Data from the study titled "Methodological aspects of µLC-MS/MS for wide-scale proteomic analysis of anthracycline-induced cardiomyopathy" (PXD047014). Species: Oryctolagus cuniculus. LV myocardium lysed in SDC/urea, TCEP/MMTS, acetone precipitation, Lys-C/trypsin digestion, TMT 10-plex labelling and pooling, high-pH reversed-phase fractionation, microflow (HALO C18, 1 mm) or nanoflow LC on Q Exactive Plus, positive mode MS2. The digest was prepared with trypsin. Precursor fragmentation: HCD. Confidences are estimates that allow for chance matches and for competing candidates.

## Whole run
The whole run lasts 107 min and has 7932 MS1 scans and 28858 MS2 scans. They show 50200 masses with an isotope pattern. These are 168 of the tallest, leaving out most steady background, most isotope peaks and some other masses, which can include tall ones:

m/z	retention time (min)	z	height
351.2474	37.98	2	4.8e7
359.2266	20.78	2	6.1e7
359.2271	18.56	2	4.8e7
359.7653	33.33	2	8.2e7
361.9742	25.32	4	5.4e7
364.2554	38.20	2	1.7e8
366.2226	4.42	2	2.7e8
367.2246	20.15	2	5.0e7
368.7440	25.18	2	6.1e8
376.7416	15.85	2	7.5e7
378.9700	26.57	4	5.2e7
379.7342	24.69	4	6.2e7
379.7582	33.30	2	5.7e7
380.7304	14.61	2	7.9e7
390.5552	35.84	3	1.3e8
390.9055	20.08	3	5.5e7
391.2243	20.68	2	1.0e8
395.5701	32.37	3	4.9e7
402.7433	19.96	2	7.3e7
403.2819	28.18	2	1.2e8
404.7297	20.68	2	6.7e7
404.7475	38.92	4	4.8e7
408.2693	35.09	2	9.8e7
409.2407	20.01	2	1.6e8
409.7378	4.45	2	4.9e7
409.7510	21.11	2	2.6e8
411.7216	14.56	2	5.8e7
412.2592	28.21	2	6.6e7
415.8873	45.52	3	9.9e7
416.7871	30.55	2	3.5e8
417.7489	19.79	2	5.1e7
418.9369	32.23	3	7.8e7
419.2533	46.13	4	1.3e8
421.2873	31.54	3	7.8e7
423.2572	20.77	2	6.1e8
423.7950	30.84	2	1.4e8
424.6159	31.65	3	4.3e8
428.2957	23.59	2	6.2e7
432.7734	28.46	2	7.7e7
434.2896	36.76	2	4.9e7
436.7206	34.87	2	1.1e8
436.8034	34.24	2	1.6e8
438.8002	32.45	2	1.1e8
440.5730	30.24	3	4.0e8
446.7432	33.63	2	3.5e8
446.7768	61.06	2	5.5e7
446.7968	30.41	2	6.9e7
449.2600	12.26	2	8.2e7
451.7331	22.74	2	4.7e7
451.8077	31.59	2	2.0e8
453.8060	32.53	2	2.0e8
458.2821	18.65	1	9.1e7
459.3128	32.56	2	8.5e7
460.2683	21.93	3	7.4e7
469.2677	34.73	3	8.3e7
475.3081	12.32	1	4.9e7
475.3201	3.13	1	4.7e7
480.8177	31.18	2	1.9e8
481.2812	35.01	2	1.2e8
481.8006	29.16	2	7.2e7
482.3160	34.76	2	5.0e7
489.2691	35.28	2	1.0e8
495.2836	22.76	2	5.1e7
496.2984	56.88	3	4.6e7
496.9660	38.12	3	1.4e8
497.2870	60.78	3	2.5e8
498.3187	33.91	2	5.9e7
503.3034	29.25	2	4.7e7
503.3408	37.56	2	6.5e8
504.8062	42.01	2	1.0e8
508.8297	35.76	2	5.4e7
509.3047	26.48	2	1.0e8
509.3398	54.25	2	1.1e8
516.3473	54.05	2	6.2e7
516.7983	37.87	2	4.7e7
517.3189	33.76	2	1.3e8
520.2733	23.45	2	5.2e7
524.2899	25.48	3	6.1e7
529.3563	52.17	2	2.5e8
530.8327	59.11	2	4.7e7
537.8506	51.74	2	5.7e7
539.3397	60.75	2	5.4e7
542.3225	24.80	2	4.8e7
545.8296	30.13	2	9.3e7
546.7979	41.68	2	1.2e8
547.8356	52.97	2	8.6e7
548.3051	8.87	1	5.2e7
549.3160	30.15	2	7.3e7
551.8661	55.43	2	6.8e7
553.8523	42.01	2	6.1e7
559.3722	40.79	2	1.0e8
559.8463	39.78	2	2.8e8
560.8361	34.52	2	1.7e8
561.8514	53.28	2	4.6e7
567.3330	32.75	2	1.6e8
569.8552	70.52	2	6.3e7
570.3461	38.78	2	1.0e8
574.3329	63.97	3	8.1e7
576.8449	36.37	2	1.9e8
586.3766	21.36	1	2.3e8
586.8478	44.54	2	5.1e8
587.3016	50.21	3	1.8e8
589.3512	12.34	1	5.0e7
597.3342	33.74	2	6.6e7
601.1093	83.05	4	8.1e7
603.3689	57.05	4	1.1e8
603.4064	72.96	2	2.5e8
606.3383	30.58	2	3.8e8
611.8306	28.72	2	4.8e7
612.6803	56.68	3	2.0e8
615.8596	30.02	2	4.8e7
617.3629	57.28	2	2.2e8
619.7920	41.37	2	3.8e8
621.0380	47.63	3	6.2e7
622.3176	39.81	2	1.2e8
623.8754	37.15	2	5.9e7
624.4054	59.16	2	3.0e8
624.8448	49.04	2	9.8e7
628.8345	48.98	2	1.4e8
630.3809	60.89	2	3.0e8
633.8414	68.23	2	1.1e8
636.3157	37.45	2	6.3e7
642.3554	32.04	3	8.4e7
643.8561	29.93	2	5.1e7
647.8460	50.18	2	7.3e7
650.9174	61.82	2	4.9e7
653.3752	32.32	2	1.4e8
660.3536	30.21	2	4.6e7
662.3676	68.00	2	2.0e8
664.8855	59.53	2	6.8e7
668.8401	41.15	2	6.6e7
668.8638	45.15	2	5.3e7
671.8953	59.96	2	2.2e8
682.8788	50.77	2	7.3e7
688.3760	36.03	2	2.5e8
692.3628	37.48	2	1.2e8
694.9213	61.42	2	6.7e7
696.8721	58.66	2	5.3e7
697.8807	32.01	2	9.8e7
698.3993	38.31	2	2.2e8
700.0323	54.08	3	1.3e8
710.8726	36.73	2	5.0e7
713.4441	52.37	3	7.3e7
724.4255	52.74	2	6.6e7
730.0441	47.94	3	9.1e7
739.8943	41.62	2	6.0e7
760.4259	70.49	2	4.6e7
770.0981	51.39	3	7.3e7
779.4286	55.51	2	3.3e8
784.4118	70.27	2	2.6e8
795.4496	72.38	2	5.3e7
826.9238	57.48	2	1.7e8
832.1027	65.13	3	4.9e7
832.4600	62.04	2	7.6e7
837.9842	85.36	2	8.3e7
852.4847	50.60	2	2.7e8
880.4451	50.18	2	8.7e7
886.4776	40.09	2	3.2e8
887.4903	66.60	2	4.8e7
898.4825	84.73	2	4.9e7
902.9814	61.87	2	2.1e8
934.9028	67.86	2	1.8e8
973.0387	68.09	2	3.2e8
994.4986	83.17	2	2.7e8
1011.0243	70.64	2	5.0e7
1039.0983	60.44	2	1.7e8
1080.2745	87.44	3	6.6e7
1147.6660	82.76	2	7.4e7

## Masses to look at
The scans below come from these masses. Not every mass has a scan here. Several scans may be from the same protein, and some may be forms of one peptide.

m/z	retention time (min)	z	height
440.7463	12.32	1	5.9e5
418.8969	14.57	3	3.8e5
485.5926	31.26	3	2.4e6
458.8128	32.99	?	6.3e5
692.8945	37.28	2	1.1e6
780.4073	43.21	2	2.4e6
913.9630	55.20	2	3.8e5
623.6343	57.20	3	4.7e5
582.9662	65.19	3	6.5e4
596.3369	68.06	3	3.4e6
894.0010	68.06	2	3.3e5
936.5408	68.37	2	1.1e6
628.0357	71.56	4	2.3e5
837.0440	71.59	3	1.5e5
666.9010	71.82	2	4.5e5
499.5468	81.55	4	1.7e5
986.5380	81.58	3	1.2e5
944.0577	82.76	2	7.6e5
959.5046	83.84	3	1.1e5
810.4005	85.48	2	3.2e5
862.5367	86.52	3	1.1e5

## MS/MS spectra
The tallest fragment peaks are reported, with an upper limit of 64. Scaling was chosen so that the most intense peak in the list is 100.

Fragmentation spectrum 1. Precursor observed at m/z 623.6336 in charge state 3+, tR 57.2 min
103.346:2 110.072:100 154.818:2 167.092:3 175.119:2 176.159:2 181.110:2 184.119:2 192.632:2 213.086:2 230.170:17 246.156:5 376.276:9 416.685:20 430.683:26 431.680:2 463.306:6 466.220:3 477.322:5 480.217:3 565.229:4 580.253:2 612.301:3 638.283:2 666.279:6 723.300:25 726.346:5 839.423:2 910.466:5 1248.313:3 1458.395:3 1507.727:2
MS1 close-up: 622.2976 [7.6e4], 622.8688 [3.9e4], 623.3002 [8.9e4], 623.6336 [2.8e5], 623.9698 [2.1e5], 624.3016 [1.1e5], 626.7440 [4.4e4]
Call: [TMT6plex]-C[Methylthio]GETGHVAINC[Methylthio]SK[TMT6plex] - 99%
Source protein: CCHC-type zinc finger nucleic acid binding protein (CNBP, A0A5F9CAK9)
Labelled peaks: 110.072 (immonium H), 230.170 (tag ion), 376.276 (y1), 430.683 (b6++), 463.306 (y2), 480.217 (b7++), 565.229 (b3), 612.301 (y3), 638.283 (a4), 666.279 (b4), 723.300 (b5), 726.346 (y4), 839.423 (y5), 910.466 (y6)

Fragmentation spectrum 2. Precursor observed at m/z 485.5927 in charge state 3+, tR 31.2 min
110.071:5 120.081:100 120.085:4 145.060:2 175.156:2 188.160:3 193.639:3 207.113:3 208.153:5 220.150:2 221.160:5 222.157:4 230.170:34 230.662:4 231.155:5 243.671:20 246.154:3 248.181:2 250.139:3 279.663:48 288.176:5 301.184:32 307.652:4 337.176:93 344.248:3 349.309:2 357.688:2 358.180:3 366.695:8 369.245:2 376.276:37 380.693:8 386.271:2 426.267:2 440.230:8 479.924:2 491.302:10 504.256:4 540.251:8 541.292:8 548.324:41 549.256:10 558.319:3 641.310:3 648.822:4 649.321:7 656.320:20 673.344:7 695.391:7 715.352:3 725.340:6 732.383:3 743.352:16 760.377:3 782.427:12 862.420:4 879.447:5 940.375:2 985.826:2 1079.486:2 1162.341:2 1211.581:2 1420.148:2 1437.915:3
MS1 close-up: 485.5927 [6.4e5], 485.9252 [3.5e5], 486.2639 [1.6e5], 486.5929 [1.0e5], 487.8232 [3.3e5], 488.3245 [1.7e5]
Call: [TMT6plex]-RGDDSFGDK[TMT6plex] - 99%
Source protein: Eukaryotic translation initiation factor 4B (EIF4B, G1T5H8)
Labelled peaks: 120.081 (immonium F), 193.639 (b1++), 230.170 (tag ion), 246.154 (y2++), 279.663 (b3++), 337.176 (b4++), 376.276 (y1), 380.693 (b5++), 386.271 (b1), 426.267 (b2-NH3), 491.302 (y2), 540.251 (b8++), 541.292 (b3-NH3), 548.324 (y3), 558.319 (b3), 656.320 (b4-NH3), 673.344 (b4), 695.391 (y4), 732.383 (a5), 743.352 (b5-NH3), 760.377 (b5), 782.427 (y5), 879.447 (y6-H2O), 1079.486 (b8)

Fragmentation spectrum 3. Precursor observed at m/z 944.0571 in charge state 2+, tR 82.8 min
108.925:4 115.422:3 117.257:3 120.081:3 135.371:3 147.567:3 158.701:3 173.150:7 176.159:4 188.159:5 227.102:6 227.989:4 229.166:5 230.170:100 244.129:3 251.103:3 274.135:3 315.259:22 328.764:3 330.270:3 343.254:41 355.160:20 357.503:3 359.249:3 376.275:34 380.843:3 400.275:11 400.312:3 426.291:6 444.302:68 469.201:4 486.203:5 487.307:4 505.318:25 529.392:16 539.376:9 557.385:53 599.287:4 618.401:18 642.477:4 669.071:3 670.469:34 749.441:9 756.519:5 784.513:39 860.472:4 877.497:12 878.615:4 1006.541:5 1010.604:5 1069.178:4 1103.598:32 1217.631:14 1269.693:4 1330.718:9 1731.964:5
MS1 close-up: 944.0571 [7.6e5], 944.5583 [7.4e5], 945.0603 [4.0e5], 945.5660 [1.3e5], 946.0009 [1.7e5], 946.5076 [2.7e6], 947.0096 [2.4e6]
Call: [TMT6plex]-LTIINPEQMIEK[TMT6plex] - 99%
Source protein: Coxsackievirus and adenovirus receptor homolog (CXADR, A0SVL1)
Labelled peaks: 227.102 (int(PE)), 230.170 (tag ion), 315.259 (a1), 343.254 (b1), 355.160 (int(PEQ)), 359.249 (y1-NH3), 376.275 (y1), 426.291 (b2-H2O), 444.302 (b2), 469.201 (int(NPEQ)), 486.203 (int(PEQM)), 487.307 (y2-H2O), 505.318 (y2), 529.392 (a3), 539.376 (b3-H2O), 557.385 (b3), 599.287 (int(PEQMI)), 618.401 (y3), 642.477 (a4), 670.469 (b4), 749.441 (y4), 756.519 (a5), 784.513 (b5), 860.472 (y5-NH3), 877.497 (y5), 1006.541 (y6), 1010.604 (b7), 1103.598 (y7), 1217.631 (y8), 1330.718 (y9)

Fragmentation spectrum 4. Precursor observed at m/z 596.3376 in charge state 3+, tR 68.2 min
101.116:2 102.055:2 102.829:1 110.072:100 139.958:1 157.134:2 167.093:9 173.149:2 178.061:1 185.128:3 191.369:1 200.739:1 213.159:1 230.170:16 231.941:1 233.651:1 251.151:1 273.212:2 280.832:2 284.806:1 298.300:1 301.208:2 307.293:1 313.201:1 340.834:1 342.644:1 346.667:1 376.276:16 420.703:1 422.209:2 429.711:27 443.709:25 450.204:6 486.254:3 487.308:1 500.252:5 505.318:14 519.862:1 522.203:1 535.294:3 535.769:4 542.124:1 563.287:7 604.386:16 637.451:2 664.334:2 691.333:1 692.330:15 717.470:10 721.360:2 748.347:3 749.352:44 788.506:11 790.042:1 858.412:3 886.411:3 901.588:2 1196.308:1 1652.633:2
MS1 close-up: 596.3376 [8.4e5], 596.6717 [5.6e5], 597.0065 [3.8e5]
Call: [TMT6plex]-AC[Methylthio]LEGHLAIVEK[TMT6plex] - 99%
Source protein: Ankyrin repeat domain-containing protein 1 (ANKRD1, Q9TU71)
Labelled peaks: 102.055 (immonium E), 110.072 (immonium H), 157.134 (int(LA-CO)), 185.128 (int(LA)), 213.159 (int(IV)), 230.170 (tag ion), 251.151 (int(HL)), 273.212 (a1), 301.208 (b1), 376.276 (y1), 422.209 (a2), 443.709 (b6++), 450.204 (b2), 487.308 (y2-H2O), 500.252 (b7++), 505.318 (y2), 535.294 (a3), 535.769 (b8++), 563.287 (b3), 604.386 (y3), 664.334 (a4), 692.330 (b4), 717.470 (y4), 721.360 (a5), 749.352 (b5), 788.506 (y5), 858.412 (a6), 886.411 (b6), 901.588 (y6)

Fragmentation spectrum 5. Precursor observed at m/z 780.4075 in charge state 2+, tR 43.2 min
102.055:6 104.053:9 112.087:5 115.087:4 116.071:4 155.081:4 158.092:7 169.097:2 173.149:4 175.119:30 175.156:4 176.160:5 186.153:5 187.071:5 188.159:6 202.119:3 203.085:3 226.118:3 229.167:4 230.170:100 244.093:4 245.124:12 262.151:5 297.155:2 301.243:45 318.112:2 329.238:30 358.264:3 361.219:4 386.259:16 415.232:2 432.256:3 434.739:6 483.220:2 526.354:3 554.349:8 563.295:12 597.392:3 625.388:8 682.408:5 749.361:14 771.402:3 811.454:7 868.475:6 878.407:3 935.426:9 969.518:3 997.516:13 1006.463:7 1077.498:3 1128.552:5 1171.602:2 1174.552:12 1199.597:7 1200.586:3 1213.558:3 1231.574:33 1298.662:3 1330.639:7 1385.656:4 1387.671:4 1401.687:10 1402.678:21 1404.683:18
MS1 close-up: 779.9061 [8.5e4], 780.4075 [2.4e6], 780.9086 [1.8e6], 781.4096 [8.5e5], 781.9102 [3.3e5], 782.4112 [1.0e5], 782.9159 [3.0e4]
Call: [TMT6plex]-VGPAAGEGEMAVSR - 99%
Source protein: Synemin (G1SJI4)
Labelled peaks: 102.055 (immonium E), 104.053 (immonium M), 112.087 (immonium R-NH3), 155.081 (int(GP)), 158.092 (y1-NH3), 169.097 (int(PA)), 175.119 (y1), 187.071 (int(GE)), 203.085 (int(MA)), 226.118 (int(GPA)), 230.170 (tag ion), 244.093 (int(GEG)), 245.124 (y2-NH3), 262.151 (y2), 297.155 (int(GPAA)), 301.243 (a1), 318.112 (int(GEM)), 329.238 (b1), 358.264 (a2), 361.219 (y3), 386.259 (b2), 415.232 (y4-NH3), 432.256 (y4), 483.220 (int(PAAGEG)), 526.354 (a4), 554.349 (b4), 563.295 (y5), 597.392 (a5), 625.388 (b5), 682.408 (b6), 749.361 (y7), 771.402 (p-H2O++), 811.454 (b7), 868.475 (b8), 878.407 (y8), 935.426 (y9), 969.518 (a9), 997.516 (b9), 1006.463 (y10), 1077.498 (y11), 1128.552 (b10), 1171.602 (a11), 1174.552 (y12), 1199.597 (b11), 1213.558 (y13-H2O), 1231.574 (y13), 1298.662 (b12)

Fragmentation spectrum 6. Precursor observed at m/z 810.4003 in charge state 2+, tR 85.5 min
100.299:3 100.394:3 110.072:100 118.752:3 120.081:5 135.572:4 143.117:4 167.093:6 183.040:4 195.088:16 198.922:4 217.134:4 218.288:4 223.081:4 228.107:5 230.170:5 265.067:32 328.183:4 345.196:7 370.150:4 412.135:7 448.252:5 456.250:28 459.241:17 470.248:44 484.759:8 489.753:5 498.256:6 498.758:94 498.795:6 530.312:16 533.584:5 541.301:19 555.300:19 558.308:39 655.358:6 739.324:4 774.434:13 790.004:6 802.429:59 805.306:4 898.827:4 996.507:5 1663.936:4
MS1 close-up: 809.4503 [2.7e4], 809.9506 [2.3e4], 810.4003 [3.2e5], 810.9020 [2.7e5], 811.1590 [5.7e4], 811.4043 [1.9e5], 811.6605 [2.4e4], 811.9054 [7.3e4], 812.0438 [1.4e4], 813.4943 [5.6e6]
Call: [TMT6plex]-DNVPFHGLVFPC[Methylthio] - 99%
Source protein: Methionine--tRNA ligase, cytoplasmic (MARS1, A0A5F9DTN5)
Labelled peaks: 110.072 (immonium H), 120.081 (immonium F), 167.093 (int(HG-CO)), 195.088 (int(HG)), 230.170 (tag ion), 265.067 (y2), 345.196 (b1), 412.135 (y3), 459.241 (b2), 470.248 (b6++), 489.753 (b7-H2O++), 498.758 (b7++), 530.312 (a3), 555.300 (b8++), 558.308 (b3), 655.358 (b4), 774.434 (a5), 802.429 (b5), 996.507 (b7)

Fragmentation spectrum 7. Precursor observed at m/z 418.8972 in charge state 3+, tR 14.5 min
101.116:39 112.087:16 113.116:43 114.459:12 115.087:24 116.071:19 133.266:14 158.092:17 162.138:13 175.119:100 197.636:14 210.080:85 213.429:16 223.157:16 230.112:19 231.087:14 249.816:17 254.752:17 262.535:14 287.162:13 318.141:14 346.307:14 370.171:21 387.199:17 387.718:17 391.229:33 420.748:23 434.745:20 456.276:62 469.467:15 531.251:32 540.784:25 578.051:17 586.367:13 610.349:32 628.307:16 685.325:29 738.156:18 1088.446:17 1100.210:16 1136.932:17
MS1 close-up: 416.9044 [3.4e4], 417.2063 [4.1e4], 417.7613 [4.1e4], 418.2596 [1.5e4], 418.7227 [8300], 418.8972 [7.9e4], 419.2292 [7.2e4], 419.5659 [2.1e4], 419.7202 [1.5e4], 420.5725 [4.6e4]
Call: [TMT6plex]-RSPGPGSPDR - 99%
Source protein: Synemin (G1SJI4)
Labelled peaks: 112.087 (immonium R-NH3), 158.092 (y1-NH3), 175.119 (y1), 370.171 (y3-NH3), 387.199 (y3), 391.229 (b6++), 434.745 (b7++), 456.276 (b2-NH3), 531.251 (y5), 540.784 (b9++), 610.349 (b4-NH3), 628.307 (y6), 685.325 (y7)

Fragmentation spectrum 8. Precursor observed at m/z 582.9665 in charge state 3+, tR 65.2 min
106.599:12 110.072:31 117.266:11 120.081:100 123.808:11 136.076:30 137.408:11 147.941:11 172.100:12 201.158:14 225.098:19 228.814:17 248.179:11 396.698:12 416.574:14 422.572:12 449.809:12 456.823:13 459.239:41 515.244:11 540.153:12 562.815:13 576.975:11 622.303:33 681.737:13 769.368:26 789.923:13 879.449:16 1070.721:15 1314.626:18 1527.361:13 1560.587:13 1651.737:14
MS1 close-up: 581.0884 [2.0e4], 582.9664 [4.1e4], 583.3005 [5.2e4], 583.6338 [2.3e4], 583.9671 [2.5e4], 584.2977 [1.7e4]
Call: [TMT6plex]-GGDYFVFYSHGLR - 60% or something unlisted - 40%
Source protein: Endoplasmic reticulum metallopeptidase 1 (ERMP1, G1TE20), if the peptide is right
Labelled peaks: 110.072 (immonium H), 120.081 (immonium F), 136.076 (immonium Y), 225.098 (int(SH)), 459.239 (b3), 622.303 (b4), 769.368 (b5), 879.449 (y7)

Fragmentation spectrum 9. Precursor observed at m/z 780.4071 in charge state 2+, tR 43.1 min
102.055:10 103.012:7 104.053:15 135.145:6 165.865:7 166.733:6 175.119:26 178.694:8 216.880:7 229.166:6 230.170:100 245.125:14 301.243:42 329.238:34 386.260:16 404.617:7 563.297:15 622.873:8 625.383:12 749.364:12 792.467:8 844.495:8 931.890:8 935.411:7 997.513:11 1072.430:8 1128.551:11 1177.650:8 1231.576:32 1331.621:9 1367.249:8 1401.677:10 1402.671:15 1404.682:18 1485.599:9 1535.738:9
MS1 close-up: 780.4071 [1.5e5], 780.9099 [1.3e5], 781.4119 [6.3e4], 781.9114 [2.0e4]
The same precursor as scan 5 and at about the same time. Shared peaks include that scan's b5, b9, b10, y1, y5, y7, y9 and y13.
Call: [TMT6plex]-VGPAAGEGEMAVSR - 99%
Source protein: Synemin (G1SJI4)
Labelled peaks: 102.055 (immonium E), 104.053 (immonium M), 175.119 (y1), 230.170 (tag ion), 245.125 (y2-NH3), 301.243 (a1), 329.238 (b1), 386.260 (b2), 563.297 (y5), 625.383 (b5), 749.364 (y7), 935.411 (y9), 997.513 (b9), 1128.551 (b10), 1231.576 (y13)

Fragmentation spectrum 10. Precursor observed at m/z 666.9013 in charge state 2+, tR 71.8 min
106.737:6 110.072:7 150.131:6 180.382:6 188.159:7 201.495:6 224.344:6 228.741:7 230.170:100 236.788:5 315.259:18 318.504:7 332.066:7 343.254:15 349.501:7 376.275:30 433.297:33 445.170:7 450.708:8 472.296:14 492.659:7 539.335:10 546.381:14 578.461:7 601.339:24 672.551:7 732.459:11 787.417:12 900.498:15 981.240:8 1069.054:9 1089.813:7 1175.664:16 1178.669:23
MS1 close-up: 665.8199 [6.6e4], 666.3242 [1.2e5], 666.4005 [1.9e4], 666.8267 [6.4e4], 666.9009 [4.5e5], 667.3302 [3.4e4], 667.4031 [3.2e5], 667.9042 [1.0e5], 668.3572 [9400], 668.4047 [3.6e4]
Call: [TMT6plex]-LEEWLGK[TMT6plex] - 99%
Source protein: Methionine--tRNA ligase, cytoplasmic (MARS1, A0A5F9DTN5)
Labelled peaks: 230.170 (tag ion), 315.259 (a1), 343.254 (b1), 376.275 (y1), 433.297 (y2), 445.170 (int(EEW)), 472.296 (b2), 546.381 (y3), 601.339 (b3), 732.459 (y4), 787.417 (b4), 900.498 (b5)

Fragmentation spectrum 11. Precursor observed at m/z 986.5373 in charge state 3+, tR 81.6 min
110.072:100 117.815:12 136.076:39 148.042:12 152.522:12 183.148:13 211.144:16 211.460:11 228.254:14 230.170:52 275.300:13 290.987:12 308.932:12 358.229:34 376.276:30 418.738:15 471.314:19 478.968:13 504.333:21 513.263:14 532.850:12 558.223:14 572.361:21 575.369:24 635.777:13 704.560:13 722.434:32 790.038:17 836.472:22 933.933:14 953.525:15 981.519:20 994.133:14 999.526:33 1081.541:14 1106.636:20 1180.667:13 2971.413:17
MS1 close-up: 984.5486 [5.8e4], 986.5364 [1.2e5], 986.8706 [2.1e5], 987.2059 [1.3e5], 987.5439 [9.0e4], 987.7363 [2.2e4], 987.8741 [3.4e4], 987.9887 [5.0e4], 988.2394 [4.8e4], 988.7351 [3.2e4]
Call: [TMT6plex]-QLTYTYPLVYDHQLDGVFAQK[TMT6plex] - 99%
Source protein: Deoxyribonuclease-2-alpha (DNASE2, G1TGM9)
Labelled peaks: 110.072 (immonium H), 136.076 (immonium Y), 183.148 (int(PL-CO)), 211.144 (int(PL)), 230.170 (tag ion), 358.229 (b1), 376.276 (y1), 471.314 (b2), 504.333 (y2), 572.361 (b3), 575.369 (y3), 722.434 (y4), 836.472 (b5), 981.519 (b6-H2O), 999.526 (b6), 1106.636 (y8)

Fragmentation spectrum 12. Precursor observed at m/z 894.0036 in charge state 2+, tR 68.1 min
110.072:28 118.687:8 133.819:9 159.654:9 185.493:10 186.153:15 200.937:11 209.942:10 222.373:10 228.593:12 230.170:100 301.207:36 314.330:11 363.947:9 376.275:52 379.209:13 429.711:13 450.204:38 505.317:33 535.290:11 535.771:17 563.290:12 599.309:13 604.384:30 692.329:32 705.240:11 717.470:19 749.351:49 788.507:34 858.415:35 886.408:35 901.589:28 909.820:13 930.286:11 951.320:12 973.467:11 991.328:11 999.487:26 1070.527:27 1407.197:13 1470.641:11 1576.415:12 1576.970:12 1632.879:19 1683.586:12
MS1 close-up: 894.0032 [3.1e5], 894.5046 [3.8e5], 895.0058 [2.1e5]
The same neutral mass as scan 4, in a different charge state and at about the same time. The peaks in common include scan 4's b6, b8++, y1, y2, y3, y4, y5 and y6.
Call: [TMT6plex]-AC[Methylthio]LEGHLAIVEK[TMT6plex] - 99%
Source protein: Ankyrin repeat domain-containing protein 1 (ANKRD1, Q9TU71)
Labelled peaks: 110.072 (immonium H), 230.170 (tag ion), 301.207 (b1), 376.275 (y1), 379.209 (int(GHLA)), 450.204 (b2), 505.317 (y2), 535.290 (a3), 535.771 (b8++), 563.290 (b3), 604.384 (y3), 692.329 (b4), 717.470 (y4), 749.351 (b5), 788.507 (y5), 858.415 (a6), 886.408 (b6), 901.589 (y6), 999.487 (b7), 1070.527 (b8)

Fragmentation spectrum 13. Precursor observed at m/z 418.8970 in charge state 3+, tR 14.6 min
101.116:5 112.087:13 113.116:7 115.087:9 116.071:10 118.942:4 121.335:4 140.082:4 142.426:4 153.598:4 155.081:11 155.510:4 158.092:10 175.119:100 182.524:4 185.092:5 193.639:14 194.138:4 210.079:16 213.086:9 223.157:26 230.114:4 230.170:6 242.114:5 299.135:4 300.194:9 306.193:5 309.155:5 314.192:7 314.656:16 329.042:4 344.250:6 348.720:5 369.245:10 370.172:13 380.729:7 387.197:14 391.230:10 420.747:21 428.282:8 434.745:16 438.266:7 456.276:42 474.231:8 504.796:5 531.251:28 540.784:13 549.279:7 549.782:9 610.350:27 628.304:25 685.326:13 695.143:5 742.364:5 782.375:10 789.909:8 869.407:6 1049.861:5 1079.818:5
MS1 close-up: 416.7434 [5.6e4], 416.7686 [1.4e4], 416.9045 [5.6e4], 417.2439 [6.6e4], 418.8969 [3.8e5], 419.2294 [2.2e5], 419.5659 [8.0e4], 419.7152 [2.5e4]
Same precursor as scan 7 and at about the same time. Recurring here: scan 7's b6++, b7++, b9++, y1, y3, y5, y6 and y7.
Call: [TMT6plex]-RSPGPGSPDR - 99%
Source protein: Synemin (G1SJI4)
Labelled peaks: 112.087 (immonium R-NH3), 155.081 (int(PG)), 158.092 (y1-NH3), 175.119 (y1), 185.092 (int(SP)), 193.639 (b1++), 213.086 (int(PD)), 230.170 (tag ion), 242.114 (int(SPG)), 299.135 (int(GPGS)), 309.155 (int(PGPG)), 314.192 (b4++), 314.656 (y6++), 370.172 (y3-NH3), 387.197 (y3), 391.230 (b6++), 434.745 (b7++), 456.276 (b2-NH3), 474.231 (y4), 531.251 (y5), 540.784 (b9++), 610.350 (b4-NH3), 628.304 (y6), 685.326 (y7), 782.375 (y8), 869.407 (y9)

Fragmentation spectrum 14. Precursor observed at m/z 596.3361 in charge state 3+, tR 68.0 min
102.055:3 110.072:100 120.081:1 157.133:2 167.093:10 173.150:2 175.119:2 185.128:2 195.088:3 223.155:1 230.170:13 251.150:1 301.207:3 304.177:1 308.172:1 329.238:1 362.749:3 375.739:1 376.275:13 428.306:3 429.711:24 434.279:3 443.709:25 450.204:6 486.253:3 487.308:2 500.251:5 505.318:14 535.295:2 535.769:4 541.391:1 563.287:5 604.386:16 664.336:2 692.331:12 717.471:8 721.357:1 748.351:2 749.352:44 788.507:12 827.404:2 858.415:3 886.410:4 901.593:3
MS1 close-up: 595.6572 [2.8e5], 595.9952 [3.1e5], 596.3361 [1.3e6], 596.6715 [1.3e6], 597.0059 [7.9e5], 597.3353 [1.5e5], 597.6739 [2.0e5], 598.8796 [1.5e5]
The same precursor as scan 4 and at about the same time. Recurring here: scan 4's b7++, b8++, y1, y2, y3, y4, y5 and y6.
Call: [TMT6plex]-AC[Methylthio]LEGHLAIVEK[TMT6plex] - 99%
Source protein: Ankyrin repeat domain-containing protein 1 (ANKRD1, Q9TU71)
Labelled peaks: 102.055 (immonium E), 110.072 (immonium H), 157.133 (int(LA-CO)), 167.093 (int(GH-CO)), 185.128 (int(LA)), 195.088 (int(GH)), 223.155 (int(HL-CO)), 230.170 (tag ion), 251.150 (int(HL)), 301.207 (b1), 308.172 (int(GHL)), 376.275 (y1), 443.709 (b6++), 450.204 (b2), 487.308 (y2-H2O), 500.251 (b7++), 505.318 (y2), 535.295 (a3), 535.769 (b8++), 563.287 (b3), 604.386 (y3), 664.336 (a4), 692.331 (b4), 717.471 (y4), 721.357 (a5), 749.352 (b5), 788.507 (y5), 858.415 (a6), 886.410 (b6), 901.593 (y6)

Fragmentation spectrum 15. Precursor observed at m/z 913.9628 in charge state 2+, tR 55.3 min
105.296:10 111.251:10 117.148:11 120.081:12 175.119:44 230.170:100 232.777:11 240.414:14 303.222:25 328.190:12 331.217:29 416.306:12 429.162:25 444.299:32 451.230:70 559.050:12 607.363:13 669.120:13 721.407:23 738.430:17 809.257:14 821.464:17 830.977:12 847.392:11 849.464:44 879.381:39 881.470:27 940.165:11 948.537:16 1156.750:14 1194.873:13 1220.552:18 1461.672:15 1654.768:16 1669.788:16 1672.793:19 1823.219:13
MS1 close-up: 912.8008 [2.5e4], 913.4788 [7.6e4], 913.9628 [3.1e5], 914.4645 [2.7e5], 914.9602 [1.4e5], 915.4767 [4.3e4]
Call: [TMT6plex]-TLYNQVPSEDFER - 99%
Source protein: Coxsackievirus and adenovirus receptor homolog (CXADR, A0SVL1)
Labelled peaks: 120.081 (immonium F), 175.119 (y1), 230.170 (tag ion), 303.222 (a1), 331.217 (b1), 416.306 (a2), 429.162 (int(PSED)), 444.299 (b2), 451.230 (y3), 607.363 (b3), 721.407 (b4), 849.464 (b5), 879.381 (y7), 948.537 (b6), 1220.552 (y10)

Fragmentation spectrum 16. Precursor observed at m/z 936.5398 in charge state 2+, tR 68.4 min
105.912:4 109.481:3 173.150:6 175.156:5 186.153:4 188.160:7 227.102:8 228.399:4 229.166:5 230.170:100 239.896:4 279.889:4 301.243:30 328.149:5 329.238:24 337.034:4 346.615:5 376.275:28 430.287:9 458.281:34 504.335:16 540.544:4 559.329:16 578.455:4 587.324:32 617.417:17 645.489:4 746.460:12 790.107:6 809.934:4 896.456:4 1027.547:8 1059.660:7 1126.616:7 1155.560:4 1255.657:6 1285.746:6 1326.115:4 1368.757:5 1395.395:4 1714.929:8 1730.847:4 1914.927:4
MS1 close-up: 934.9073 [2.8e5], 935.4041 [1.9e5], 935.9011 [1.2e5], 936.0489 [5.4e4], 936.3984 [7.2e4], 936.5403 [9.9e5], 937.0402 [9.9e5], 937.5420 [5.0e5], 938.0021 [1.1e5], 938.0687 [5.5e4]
Call: [TMT6plex]-VEEPETLVELQK[TMT6plex] - 99%
Source protein: ATP synthase mitochondrial F1 complex assembly factor 2 (U3KNQ1)
Labelled peaks: 227.102 (int(EP)), 230.170 (tag ion), 301.243 (a1), 328.149 (int(PET)), 329.238 (b1), 376.275 (y1), 430.287 (a2), 458.281 (b2), 504.335 (y2), 559.329 (a3), 587.324 (b3), 617.417 (y3), 746.460 (y4), 896.456 (b6-H2O), 1027.547 (b7), 1059.660 (y7), 1126.616 (b8), 1255.657 (b9), 1285.746 (y9)

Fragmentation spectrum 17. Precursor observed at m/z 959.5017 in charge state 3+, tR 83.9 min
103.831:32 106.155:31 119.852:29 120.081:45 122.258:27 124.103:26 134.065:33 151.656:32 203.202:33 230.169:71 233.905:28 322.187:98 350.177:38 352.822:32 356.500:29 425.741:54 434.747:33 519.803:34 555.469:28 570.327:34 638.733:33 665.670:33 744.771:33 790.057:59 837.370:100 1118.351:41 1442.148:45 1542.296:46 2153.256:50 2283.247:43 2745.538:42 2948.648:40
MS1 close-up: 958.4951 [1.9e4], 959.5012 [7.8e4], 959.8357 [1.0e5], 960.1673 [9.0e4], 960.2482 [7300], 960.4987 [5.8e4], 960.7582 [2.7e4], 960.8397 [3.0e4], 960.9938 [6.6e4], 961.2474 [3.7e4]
Call: [TMT6plex]-HPFASVVAQEVFQSGIIPSDTDFR - 60% or something unlisted - 40%
Source protein: Endoplasmic reticulum metallopeptidase 1 (ERMP1, G1TE20), if the peptide is right
Labelled peaks: 120.081 (immonium F), 230.169 (tag ion), 322.187 (y2), 425.741 (b6-H2O++), 434.747 (b6++), 519.803 (b8++), 837.370 (y7)

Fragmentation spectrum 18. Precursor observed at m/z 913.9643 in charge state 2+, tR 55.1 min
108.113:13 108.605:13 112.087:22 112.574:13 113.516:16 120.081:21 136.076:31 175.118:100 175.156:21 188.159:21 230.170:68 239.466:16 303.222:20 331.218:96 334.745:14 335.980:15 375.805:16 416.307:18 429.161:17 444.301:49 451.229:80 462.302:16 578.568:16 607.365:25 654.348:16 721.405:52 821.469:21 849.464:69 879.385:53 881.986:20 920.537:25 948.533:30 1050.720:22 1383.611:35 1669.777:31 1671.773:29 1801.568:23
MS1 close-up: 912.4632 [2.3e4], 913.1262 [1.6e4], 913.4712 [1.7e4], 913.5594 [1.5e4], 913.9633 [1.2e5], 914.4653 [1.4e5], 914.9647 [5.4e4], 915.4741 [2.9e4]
The same precursor as scan 15 and at about the same time. Recurring here: that scan's b2, b3, b4, b5, b6, y1, y3 and y7.
Call: [TMT6plex]-TLYNQVPSEDFER - 99%
Source protein: Coxsackievirus and adenovirus receptor homolog (CXADR, A0SVL1)
Labelled peaks: 112.087 (immonium R-NH3), 120.081 (immonium F), 136.076 (immonium Y), 175.118 (y1), 230.170 (tag ion), 303.222 (a1), 331.218 (b1), 416.307 (a2), 429.161 (int(PSED)), 444.301 (b2), 451.229 (y3), 607.365 (b3), 721.405 (b4), 821.469 (a5), 849.464 (b5), 879.385 (y7), 920.537 (a6), 948.533 (b6), 1383.611 (y11)

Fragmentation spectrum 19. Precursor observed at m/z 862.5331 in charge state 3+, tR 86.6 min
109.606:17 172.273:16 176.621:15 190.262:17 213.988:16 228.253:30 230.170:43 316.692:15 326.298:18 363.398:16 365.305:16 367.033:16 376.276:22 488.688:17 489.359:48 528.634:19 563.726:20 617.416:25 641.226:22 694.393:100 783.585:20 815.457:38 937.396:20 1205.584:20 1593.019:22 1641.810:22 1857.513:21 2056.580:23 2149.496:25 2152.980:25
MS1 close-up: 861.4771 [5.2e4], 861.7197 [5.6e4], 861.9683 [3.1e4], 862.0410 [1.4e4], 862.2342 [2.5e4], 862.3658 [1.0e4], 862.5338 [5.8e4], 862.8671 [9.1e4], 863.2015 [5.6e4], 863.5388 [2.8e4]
Call: [TMT6plex]-SK[TMT6plex]LENLEDLEIIIQLK[TMT6plex] - 90%
Source protein: Ankyrin repeat domain-containing protein 1 (ANKRD1, Q9TU71)
Labelled peaks: 230.170 (tag ion), 376.276 (y1), 489.359 (y2), 617.416 (y3), 694.393 (b8++), 815.457 (b10++)

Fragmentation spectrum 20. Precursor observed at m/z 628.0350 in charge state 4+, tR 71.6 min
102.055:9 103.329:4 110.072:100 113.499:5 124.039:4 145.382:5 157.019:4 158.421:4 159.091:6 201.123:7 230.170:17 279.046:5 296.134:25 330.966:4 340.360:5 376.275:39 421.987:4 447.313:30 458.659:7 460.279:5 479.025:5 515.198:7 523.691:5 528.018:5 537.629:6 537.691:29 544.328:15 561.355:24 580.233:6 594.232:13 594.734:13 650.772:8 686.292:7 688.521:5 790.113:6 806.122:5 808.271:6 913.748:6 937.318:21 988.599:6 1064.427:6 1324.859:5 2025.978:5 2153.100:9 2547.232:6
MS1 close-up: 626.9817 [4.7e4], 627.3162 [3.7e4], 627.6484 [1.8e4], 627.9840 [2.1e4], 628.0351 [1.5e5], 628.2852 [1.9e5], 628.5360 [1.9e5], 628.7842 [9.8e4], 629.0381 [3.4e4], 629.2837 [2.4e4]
Call: TGHYEC[Methylthio]AEHLIAC[Methylthio]EADLNAK[TMT6plex] - 99%
Source protein: Ankyrin repeat domain-containing protein 1 (ANKRD1, Q9TU71)
Labelled peaks: 102.055 (immonium E), 110.072 (immonium H), 230.170 (tag ion), 279.046 (int(EC[Methylthio])), 296.134 (b3), 376.275 (y1), 447.313 (y2), 537.691 (b9++), 544.328 (y3-NH3), 561.355 (y3), 594.232 (b10++), 594.734 (b10++ isotope), 650.772 (b11++), 686.292 (b12++), 808.271 (b7), 937.318 (b8)

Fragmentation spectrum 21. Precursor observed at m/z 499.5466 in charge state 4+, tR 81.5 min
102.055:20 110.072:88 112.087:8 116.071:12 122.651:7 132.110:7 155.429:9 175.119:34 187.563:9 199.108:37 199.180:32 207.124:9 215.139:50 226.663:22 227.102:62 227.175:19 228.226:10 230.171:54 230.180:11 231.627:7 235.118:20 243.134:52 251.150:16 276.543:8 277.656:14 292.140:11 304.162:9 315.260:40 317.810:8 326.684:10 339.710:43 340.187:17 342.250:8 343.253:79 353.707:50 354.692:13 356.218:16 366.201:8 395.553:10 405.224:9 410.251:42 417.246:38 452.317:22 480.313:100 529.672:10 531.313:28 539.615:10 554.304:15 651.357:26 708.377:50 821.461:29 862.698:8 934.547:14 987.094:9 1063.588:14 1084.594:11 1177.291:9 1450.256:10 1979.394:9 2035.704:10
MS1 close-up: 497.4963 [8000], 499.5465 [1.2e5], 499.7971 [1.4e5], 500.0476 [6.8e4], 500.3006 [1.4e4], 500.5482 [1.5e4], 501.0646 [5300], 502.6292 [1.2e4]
Call: [TMT6plex]-LHPELLELLGPHLER - 99%
Source protein: Torsin family 3 member A (TOR3A, A0A5F9CBF1)
Labelled peaks: 102.055 (immonium E), 110.072 (immonium H), 112.087 (immonium R-NH3), 175.119 (y1), 199.108 (int(PE-CO)), 199.180 (int(LL-CO)), 207.124 (int(HP-CO)), 215.139 (int(EL-CO)), 227.102 (int(PE)), 227.175 (int(LL)), 230.171 (tag ion), 235.118 (int(HP)), 243.134 (int(EL)), 251.150 (int(HL)), 277.656 (y4++), 292.140 (int(GPH)), 304.162 (y2), 315.260 (a1), 340.187 (int(PEL)), 343.253 (b1), 353.707 (b4++), 354.692 (y6++), 356.218 (int(ELL)), 405.224 (int(LGPH)), 410.251 (b5++), 417.246 (y3), 452.317 (a2), 480.313 (b2), 531.313 (b7++), 554.304 (y4), 651.357 (y5), 708.377 (y6), 821.461 (y7), 934.547 (y8), 1063.588 (y9)

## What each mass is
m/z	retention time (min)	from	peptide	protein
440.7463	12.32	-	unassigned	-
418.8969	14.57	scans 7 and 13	[TMT6plex]-RSPGPGSPDR	Synemin (G1SJI4)
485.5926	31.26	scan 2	[TMT6plex]-RGDDSFGDK[TMT6plex]	EIF4B
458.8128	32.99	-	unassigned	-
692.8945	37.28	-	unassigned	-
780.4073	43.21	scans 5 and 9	[TMT6plex]-VGPAAGEGEMAVSR	Synemin (G1SJI4)
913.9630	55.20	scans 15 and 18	[TMT6plex]-TLYNQVPSEDFER	CXADR
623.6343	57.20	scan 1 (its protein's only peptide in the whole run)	[TMT6plex]-C[Methylthio]GETGHVAINC[Methylthio]SK[TMT6plex]	CNBP (rests on one peptide)
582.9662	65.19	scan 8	[TMT6plex]-GGDYFVFYSHGLR (uncertain)	ERMP1, if the peptide is right
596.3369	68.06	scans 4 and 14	[TMT6plex]-AC[Methylthio]LEGHLAIVEK[TMT6plex]	ANKRD1
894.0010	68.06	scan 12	[TMT6plex]-AC[Methylthio]LEGHLAIVEK[TMT6plex]	ANKRD1
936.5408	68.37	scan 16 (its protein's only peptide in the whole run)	[TMT6plex]-VEEPETLVELQK[TMT6plex]	ATP synthase mitochondrial F1 complex assembly factor 2 (U3KNQ1) (rests on one peptide)
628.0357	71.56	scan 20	TGHYEC[Methylthio]AEHLIAC[Methylthio]EADLNAK[TMT6plex]	ANKRD1
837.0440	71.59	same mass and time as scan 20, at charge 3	TGHYEC[Methylthio]AEHLIAC[Methylthio]EADLNAK[TMT6plex]	ANKRD1
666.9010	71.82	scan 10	[TMT6plex]-LEEWLGK[TMT6plex]	MARS1
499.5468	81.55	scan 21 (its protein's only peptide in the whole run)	[TMT6plex]-LHPELLELLGPHLER	TOR3A (rests on one peptide)
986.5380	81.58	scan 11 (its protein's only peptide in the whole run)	[TMT6plex]-QLTYTYPLVYDHQLDGVFAQK[TMT6plex]	DNASE2 (rests on one peptide)
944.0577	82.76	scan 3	[TMT6plex]-LTIINPEQMIEK[TMT6plex]	CXADR
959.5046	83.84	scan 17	[TMT6plex]-HPFASVVAQEVFQSGIIPSDTDFR (uncertain)	ERMP1, if the peptide is right
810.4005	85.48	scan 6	[TMT6plex]-DNVPFHGLVFPC[Methylthio]	MARS1
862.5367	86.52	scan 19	[TMT6plex]-SK[TMT6plex]LENLEDLEIIIQLK[TMT6plex]	ANKRD1

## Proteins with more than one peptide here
- Scans 3, 15 and 18: 2 peptides of Coxsackievirus and adenovirus receptor homolog (CXADR, A0SVL1). These scans cover residues 20-31 and 316-328 of its 365 residues.
- Scans 4, 12, 14, 19 and 20: 3 peptides of Ankyrin repeat domain-containing protein 1 (ANKRD1, Q9TU71). These scans cover residues 79-94, 160-171 and 229-248 of its 319 residues.
- Scans 5, 7, 9 and 13: 2 peptides of Synemin (G1SJI4). These scans cover residues 727-736 and 825-838 of its 912 residues.
- Scans 6 and 10: 2 peptides of Methionine--tRNA ligase, cytoplasmic (MARS1, A0A5F9DTN5). These scans cover residues 461-467 and 555-566 of its 908 residues.